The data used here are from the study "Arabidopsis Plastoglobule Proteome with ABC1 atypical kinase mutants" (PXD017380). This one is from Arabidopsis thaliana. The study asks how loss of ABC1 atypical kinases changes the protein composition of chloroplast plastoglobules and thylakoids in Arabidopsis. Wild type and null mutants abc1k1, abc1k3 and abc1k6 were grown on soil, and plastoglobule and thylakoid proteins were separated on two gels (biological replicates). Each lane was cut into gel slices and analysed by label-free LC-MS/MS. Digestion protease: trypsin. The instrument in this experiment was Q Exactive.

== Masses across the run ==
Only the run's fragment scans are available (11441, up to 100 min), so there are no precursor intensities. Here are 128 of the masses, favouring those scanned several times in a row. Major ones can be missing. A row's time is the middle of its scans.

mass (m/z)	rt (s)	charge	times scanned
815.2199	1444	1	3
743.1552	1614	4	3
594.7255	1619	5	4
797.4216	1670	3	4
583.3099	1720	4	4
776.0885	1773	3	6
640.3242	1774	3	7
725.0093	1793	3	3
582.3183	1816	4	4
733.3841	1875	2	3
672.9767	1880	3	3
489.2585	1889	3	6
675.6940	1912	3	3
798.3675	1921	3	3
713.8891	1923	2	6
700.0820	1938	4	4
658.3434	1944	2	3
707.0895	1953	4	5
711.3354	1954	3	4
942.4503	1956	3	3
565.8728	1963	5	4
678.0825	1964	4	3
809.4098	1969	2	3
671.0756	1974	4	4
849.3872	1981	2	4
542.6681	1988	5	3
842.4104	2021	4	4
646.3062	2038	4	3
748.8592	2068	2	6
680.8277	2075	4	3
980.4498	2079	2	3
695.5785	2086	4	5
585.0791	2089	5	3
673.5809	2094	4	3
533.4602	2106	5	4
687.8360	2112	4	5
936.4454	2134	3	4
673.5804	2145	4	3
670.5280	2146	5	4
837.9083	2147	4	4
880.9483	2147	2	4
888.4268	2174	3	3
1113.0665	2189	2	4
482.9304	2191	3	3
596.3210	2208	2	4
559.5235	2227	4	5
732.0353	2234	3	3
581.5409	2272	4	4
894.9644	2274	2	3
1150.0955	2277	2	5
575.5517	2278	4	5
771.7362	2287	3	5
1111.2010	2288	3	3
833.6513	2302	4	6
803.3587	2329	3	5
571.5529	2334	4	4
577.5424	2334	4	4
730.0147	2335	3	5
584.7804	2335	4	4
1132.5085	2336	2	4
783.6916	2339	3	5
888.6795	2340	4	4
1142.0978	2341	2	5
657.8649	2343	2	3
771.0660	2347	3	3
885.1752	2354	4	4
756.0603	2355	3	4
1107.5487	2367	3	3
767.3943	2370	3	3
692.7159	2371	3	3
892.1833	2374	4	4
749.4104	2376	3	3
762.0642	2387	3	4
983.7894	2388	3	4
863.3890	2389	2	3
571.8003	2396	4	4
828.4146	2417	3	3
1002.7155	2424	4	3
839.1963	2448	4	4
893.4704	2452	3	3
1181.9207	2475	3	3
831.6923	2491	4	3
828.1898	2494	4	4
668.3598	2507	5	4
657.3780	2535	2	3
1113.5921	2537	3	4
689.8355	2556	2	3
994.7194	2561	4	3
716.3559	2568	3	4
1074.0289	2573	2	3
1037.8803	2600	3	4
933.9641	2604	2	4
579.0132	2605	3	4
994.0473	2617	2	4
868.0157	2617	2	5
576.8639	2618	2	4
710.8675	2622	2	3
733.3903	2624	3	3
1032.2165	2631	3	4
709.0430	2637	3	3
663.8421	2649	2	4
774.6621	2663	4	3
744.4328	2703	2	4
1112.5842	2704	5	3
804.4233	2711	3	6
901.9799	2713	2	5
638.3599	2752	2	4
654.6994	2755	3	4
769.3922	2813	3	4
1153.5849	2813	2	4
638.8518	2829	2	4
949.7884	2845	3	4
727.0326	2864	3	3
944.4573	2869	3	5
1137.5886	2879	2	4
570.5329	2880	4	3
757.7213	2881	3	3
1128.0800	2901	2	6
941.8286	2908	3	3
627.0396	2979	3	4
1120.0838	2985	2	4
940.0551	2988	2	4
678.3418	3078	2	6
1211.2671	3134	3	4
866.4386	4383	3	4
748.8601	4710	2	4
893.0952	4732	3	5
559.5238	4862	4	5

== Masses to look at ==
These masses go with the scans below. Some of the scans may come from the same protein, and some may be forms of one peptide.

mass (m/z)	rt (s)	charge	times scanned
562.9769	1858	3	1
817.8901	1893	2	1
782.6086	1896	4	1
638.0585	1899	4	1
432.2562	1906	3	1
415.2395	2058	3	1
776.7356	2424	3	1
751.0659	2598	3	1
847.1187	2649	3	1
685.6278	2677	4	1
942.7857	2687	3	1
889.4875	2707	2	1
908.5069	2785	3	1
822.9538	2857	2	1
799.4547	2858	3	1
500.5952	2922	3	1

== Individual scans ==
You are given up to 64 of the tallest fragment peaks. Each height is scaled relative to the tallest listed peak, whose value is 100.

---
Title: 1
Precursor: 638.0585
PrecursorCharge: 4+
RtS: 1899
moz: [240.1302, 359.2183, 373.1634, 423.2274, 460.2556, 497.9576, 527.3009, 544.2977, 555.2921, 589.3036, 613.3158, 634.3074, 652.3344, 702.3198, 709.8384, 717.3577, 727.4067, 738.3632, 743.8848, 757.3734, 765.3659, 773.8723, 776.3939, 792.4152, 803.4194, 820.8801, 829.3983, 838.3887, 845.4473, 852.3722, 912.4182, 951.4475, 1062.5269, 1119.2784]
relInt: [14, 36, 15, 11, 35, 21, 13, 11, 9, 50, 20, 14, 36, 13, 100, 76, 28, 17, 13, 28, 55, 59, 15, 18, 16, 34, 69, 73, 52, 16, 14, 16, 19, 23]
Marked peaks: y4 at 460.26, y5 at 589.30, y6 at 717.36, y7 at 845.45, y7^2 at 423.23, y9^2 at 544.30, y11^2 at 652.33, y12^2 at 709.84, y13^2 at 773.87, y14^2 at 838.39, b7 at 727.41, y13-17^2 at 765.37, y14-18^2 at 829.40, b2-18 at 240.13
Best candidate: EKDVIAAM(ox)EQDTDELKQETPSR [90%]
From: Protein TORMOZ EMBRYO DEFECTIVE (TOZ, Q9LFE2)

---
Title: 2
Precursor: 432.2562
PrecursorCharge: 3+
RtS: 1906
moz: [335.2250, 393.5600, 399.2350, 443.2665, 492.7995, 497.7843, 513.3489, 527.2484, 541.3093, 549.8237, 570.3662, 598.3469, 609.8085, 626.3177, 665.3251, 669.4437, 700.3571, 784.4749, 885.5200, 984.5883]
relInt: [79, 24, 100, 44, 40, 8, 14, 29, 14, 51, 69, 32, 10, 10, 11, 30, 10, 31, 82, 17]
Marked peaks: y4 at 513.35, y5 at 570.37, y6 at 669.44, y6^2 at 335.23, y7 at 784.47, y8 at 885.52, y8^2 at 443.27, y9 at 984.59, y9^2 at 492.80, y10^2 at 549.82, y11^2 at 598.35, y11^3 at 399.24, b6 at 626.32, y10-17^2 at 541.31, internal PNVTD at 527.25
Best candidate: VPNVTDVGLKPR [99%]
From: Peroxisomal fatty acid beta-oxidation multifunctional protein AIM1 (AIM1, Q9ZPI6)

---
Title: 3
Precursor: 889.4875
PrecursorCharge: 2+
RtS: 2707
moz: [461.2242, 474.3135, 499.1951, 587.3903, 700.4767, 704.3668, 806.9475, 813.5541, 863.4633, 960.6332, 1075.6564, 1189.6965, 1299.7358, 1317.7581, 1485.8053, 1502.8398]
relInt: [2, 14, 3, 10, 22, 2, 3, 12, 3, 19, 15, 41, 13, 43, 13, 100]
Marked peaks: y5 at 587.39, y6 at 700.48, y7 at 813.55, y8 at 960.63, y9 at 1075.66, y10 at 1189.70, y11 at 1317.76, y13 at 1502.84, y11-18 at 1299.74, y13-17 at 1485.81, y14-18^2 at 806.95
Best candidate: FQGQQNDFILLSLVR [99%]
From: EMB2765 (AXX17_At2g35650, A0A178VV92)

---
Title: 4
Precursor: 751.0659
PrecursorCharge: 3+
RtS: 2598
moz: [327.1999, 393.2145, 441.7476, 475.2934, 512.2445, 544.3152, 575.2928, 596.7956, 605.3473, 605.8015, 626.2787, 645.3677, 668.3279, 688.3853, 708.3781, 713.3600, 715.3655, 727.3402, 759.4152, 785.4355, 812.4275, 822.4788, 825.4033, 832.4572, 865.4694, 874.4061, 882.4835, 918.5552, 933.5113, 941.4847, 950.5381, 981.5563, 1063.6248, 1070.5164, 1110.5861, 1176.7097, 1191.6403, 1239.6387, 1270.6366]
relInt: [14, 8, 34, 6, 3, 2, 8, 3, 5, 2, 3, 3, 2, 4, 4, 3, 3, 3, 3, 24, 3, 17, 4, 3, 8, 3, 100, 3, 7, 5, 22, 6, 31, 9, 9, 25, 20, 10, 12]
Marked peaks: y4 at 575.29, y5 at 688.39, y6 at 785.44, y6^2 at 393.21, y7 at 882.48, y7^2 at 441.75, y8 at 981.56, y9 at 1110.59, y10 at 1239.64, b5 at 544.32, b6 at 645.37, b8 at 759.42, b13 at 1270.64, y7-17 at 865.47, internal PPIWVD at 708.38
Best candidate: LSPVFTGGPGVEEVPPIWVDR [99%]
From: Protein TOC75-3, chloroplastic (TOC75-3, Q9STE8)
Further peaks fit a co-eluting peptide: INVLLQAYISQLK, charge 2, m/z 751.95; its peaks: y7 at 822.48, y8 at 950.54, y9 at 1063.62, y10 at 1176.71

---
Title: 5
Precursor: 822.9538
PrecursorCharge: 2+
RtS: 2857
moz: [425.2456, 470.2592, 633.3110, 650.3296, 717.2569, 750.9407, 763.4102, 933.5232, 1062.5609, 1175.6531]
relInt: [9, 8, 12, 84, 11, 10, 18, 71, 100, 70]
Marked peaks: y5 at 650.33, y6 at 763.41, y8 at 933.52, y9 at 1062.56, y10 at 1175.65, b5 at 470.26, y5-17 at 633.31
Best candidate: GIGELLEGLIPYSQR [90%]
From: Protein TORMOZ EMBRYO DEFECTIVE (TOZ, Q9LFE2)

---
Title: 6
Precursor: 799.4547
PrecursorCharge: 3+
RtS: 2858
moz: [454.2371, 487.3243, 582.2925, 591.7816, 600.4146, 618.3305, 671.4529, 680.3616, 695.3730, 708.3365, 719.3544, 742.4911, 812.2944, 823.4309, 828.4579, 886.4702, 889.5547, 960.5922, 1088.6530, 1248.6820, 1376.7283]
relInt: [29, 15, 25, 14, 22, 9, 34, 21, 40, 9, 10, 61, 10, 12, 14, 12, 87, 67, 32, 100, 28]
Marked peaks: y4 at 487.32, y5 at 600.41, y6 at 671.45, y7 at 742.49, y8 at 889.55, y9 at 960.59, y10 at 1088.65, y11 at 1248.68, y12 at 1376.73, y12-17^2 at 680.36, internal PVAADQ at 582.29
Best candidate: ILVPVAADQIQC(cam)QAFAALQVLK [90%]
From: Uncharacterized protein At5g23890 (At5g23890, Q8H149)

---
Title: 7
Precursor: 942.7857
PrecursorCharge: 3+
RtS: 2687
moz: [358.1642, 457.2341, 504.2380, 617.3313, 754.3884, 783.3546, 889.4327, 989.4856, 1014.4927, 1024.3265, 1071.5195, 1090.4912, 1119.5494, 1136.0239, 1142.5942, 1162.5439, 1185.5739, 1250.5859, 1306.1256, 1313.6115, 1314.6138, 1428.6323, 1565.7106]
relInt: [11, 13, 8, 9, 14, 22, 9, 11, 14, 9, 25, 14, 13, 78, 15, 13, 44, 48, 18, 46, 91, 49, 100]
Marked peaks: y4 at 504.24, y5 at 617.33, y6 at 754.39, y11 at 1313.61, y12 at 1428.63, y13 at 1565.71, y13^2 at 783.35, y15^2 at 889.43, y17^2 at 1014.49, y18^2 at 1071.52, y19^2 at 1136.02, y20^2 at 1185.57, y22^2 at 1314.61, b4 at 457.23, b10 at 1162.54, internal VEE at 358.16
Best candidate: VVEEVENSYLVHDVEEMAHIVDDR [99%]
From: EMB2765 (AXX17_At2g35650, A0A178VV92)

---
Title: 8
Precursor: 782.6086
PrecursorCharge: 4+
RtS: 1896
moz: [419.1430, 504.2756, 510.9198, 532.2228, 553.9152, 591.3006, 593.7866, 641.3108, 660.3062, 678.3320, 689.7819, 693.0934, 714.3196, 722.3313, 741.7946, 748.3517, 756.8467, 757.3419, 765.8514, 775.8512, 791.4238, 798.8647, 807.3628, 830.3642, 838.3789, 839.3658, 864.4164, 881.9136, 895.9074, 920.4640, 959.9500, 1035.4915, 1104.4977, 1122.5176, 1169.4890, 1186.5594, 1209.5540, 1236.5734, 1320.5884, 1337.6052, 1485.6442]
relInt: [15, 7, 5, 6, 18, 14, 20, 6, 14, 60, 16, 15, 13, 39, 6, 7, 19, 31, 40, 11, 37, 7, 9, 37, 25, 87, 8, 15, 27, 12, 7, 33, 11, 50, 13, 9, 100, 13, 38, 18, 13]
Marked peaks: y4 at 504.28, y5 at 591.30, y6 at 678.33, y7 at 791.42, y8 at 920.46, y9 at 1035.49, y10 at 1122.52, y11 at 1209.55, y12 at 1337.61, b6 at 757.34, b10 at 1186.56, b10^2 at 593.79, b12^2 at 722.33, b13^2 at 765.85, b14^2 at 839.37, b15^2 at 895.91, b16^2 at 959.95, b19^2 at 1104.50, y12-17 at 1320.59, y12-18^2 at 660.31, b13-18^2 at 756.85, b14-18^2 at 830.36, internal SSDE at 419.14
Best candidate: KQEM(ox)HSLTSQQESM(ox)IQSSDEISSDEIK [99%]
From: Uncharacterized protein At5g23890 (At5g23890, Q8H149)

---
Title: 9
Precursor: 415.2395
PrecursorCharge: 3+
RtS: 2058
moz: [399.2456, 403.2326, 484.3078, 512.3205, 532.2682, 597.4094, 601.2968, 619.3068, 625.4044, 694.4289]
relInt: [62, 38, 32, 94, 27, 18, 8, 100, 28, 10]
Marked peaks: y3 at 403.23, y4 at 532.27, y5 at 619.31, b4 at 512.32, b5 at 625.40, y5-18 at 601.30, b6-18 at 694.43, a5 at 597.41
Best candidate: RLELLSEVER [90%]
From: EMB2765 (AXX17_At2g35650, A0A178VV92)

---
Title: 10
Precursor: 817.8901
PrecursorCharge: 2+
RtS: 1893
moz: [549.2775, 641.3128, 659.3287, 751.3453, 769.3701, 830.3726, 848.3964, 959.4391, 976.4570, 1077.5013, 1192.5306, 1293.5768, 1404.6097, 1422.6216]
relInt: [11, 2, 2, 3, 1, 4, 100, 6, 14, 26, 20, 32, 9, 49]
Marked peaks: y4 at 549.28, y6 at 751.35, y7 at 848.40, y8 at 976.46, y9 at 1077.50, y10 at 1192.53, y11 at 1293.58, y12 at 1422.62, b6 at 659.33, y8-17 at 959.44, y12-18 at 1404.61, b6-18 at 641.31, b7-18 at 769.37
Best candidate: VIETDTQPSDLC(cam)TR [99%]
From: Uncharacterized protein At5g23890 (At5g23890, Q8H149)

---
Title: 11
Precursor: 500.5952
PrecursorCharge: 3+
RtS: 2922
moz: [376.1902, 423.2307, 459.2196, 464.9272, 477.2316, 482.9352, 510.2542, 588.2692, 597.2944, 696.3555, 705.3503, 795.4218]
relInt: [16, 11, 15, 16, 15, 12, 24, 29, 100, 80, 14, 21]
Marked peaks: y3 at 423.23, y4 at 510.25, y5 at 597.29, y6 at 696.36, y7 at 795.42, b3 at 376.19, b4 at 477.23, b6 at 705.35, b4-18 at 459.22, b5-18 at 588.27
Best candidate: DFLTEVVVSSFEK [99%]
From: EMB2765 (AXX17_At2g35650, A0A178VV92)

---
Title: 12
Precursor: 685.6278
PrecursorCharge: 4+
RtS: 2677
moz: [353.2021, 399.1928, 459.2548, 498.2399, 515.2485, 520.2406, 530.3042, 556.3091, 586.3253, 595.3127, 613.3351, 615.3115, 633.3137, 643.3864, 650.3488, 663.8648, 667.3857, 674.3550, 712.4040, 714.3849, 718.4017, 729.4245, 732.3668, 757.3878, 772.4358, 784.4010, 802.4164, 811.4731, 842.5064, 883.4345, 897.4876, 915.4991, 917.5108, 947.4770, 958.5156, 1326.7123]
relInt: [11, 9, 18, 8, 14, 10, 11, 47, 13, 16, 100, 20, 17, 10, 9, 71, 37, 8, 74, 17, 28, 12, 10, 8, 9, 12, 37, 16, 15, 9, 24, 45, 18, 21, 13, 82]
Marked peaks: y5 at 459.25, y6 at 556.31, y7 at 613.34, y8 at 712.40, y9 at 811.47, y10 at 958.52, y14 at 1326.71, y14^2 at 663.86, b6 at 674.36, b8 at 802.42, b9 at 915.50, b8-18 at 784.40, b9-18 at 897.49
Best candidate: FTPTQVGAIISGIQPGLTM(ox)VVGPPGTGK [90%]
From: EMB2765 (AXX17_At2g35650, A0A178VV92)

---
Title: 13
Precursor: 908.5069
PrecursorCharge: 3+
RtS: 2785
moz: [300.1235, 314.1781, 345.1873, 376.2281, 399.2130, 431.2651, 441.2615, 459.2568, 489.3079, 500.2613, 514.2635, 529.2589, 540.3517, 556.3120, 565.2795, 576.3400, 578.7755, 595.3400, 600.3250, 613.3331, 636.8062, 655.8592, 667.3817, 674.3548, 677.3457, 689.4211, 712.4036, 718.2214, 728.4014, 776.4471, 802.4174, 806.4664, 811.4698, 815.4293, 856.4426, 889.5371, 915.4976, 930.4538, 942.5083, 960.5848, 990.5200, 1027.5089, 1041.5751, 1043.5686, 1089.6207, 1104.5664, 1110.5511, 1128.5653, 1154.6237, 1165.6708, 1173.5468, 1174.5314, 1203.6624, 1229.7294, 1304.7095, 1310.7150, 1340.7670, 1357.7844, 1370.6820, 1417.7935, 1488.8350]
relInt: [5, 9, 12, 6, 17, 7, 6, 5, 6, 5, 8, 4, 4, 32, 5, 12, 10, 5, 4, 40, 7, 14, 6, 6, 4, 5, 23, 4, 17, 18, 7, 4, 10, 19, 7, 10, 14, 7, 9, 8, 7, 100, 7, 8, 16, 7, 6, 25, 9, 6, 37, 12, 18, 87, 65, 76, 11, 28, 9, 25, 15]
Compared with scan 12, this peptide measures about 15.98 Da lighter. Recurring here: scan 12's b6, b8, b9, y5, y6, y7, y8 and y9. Shifted by that mass, divided by the ion's charge: that scan's y14 to 1310.72, y14^2 to 655.86.
Marked peaks: y5 at 459.26, y6 at 556.31, y7 at 613.33, y8 at 712.40, y9 at 811.47, y10 at 942.51, y11 at 1043.57, y14 at 1310.72, y14^2 at 655.86, y16^2 at 776.45, b6 at 674.35, b8 at 802.42, b9 at 915.50, b12-18 at 1154.62
Best candidate: FTPTQVGAIISGIQPGLTMVVGPPGTGK [90%]
From: EMB2765 (AXX17_At2g35650, A0A178VV92)

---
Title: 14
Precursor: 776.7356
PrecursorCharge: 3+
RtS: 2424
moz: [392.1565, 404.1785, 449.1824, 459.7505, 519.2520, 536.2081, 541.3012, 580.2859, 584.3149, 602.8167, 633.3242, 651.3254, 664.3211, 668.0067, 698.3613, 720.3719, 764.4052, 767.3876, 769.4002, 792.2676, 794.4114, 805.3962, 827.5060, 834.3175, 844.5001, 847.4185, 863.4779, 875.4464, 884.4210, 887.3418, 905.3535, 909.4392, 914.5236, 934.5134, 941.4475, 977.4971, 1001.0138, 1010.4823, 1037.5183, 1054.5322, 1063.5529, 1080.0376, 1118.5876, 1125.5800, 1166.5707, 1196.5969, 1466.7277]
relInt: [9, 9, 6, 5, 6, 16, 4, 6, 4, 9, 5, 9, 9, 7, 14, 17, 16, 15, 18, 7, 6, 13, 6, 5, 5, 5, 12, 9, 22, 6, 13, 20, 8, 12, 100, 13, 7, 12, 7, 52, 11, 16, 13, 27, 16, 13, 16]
Marked peaks: y7 at 794.41, y8 at 909.44, y9 at 1037.52, y10 at 1166.57, y11^2 at 633.32, b6 at 580.29, b7 at 651.33, b8 at 764.41, b9 at 863.48, b10 at 934.51, b11 at 1063.55
Best candidate: AVSAHNALVAEVEKDVNASFEK [90%]
From: Uncharacterized protein At5g23890 (At5g23890, Q8H149)

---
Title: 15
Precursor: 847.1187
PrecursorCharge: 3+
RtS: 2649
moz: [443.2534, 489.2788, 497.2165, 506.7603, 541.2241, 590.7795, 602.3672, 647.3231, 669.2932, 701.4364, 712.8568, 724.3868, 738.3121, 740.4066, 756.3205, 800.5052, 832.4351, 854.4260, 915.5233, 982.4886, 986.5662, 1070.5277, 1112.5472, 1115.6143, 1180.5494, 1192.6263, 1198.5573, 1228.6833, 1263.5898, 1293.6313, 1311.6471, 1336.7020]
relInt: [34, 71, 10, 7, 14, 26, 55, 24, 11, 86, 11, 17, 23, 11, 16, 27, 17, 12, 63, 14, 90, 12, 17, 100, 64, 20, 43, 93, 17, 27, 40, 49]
Marked peaks: y5 at 489.28, y6 at 602.37, y7 at 701.44, y8 at 800.51, y9 at 915.52, y10 at 986.57, y11 at 1115.61, y12 at 1228.68, b4 at 443.25, b9 at 854.43, b12 at 1198.56, b13 at 1311.65, b12-18 at 1180.55, b13-18 at 1293.63, internal PAEGGE at 541.22
Best candidate: LTVEPAEGGEQSILEADVVLVSAGR [90%]
From: Dihydrolipoyl dehydrogenase 1, mitochondrial (LPD1, Q9M5K3)

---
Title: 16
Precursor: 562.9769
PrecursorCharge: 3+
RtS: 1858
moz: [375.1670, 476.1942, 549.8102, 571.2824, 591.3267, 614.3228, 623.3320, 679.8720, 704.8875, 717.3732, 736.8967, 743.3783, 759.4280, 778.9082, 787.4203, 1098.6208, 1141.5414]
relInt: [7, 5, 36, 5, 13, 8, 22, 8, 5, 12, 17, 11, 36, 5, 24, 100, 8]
Marked peaks: y7 at 759.43, y11 at 1098.62, y11^2 at 549.81, y12^2 at 623.33, y13^2 at 679.87, y14^2 at 736.90, y15^2 at 787.42, b7 at 743.38, y12-18^2 at 614.32, y15-17^2 at 778.91, b14-17^2 at 704.89
Best candidate: LTNIM(ox)PGGKPISVTDK [90%]
From: Peroxisomal fatty acid beta-oxidation multifunctional protein AIM1 (AIM1, Q9ZPI6)

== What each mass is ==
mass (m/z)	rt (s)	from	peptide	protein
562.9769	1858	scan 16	LTNIM(ox)PGGKPISVTDK	AIM1
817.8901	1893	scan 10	VIETDTQPSDLC(cam)TR	Uncharacterized protein At5g23890 (Q8H149)
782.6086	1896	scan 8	KQEM(ox)HSLTSQQESM(ox)IQSSDEISSDEIK	Uncharacterized protein At5g23890 (Q8H149)
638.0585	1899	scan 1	EKDVIAAM(ox)EQDTDELKQETPSR	TOZ
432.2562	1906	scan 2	VPNVTDVGLKPR	AIM1
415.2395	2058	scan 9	RLELLSEVER	EMB2765 (A0A178VV92)
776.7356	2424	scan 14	AVSAHNALVAEVEKDVNASFEK	Uncharacterized protein At5g23890 (Q8H149)
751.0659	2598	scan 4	LSPVFTGGPGVEEVPPIWVDR	TOC75-3
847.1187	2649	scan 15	LTVEPAEGGEQSILEADVVLVSAGR	LPD1
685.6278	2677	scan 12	FTPTQVGAIISGIQPGLTM(ox)VVGPPGTGK	EMB2765 (A0A178VV92)
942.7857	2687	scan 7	VVEEVENSYLVHDVEEMAHIVDDR	EMB2765 (A0A178VV92)
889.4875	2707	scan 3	FQGQQNDFILLSLVR	EMB2765 (A0A178VV92)
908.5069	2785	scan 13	FTPTQVGAIISGIQPGLTMVVGPPGTGK	EMB2765 (A0A178VV92)
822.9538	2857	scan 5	GIGELLEGLIPYSQR	TOZ
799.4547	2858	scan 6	ILVPVAADQIQC(cam)QAFAALQVLK	Uncharacterized protein At5g23890 (Q8H149)
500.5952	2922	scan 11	DFLTEVVVSSFEK	EMB2765 (A0A178VV92)

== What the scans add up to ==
- Scans 1 and 5: 2 peptides of Protein TORMOZ EMBRYO DEFECTIVE (TOZ, Q9LFE2). These scans cover residues 772-786 and 828-849 of its 876 residues.
- Scans 2 and 16: 2 peptides of Peroxisomal fatty acid beta-oxidation multifunctional protein AIM1 (AIM1, Q9ZPI6). These scans cover residues 296-307 and 607-622 of its 721 residues.
- Scans 3, 7, 9, 11, 12 and 13: 5 peptides of EMB2765 (AXX17_At2g35650, A0A178VV92). These scans cover residues 446-458, 866-893, 969-978, 1324-1338 and 1405-1428 of its 1509 residues.
- Scans 6, 8, 10 and 14: 4 peptides of Uncharacterized protein At5g23890 (At5g23890, Q8H149). These scans cover residues 122-148, 427-462 and 652-673 of its 946 residues.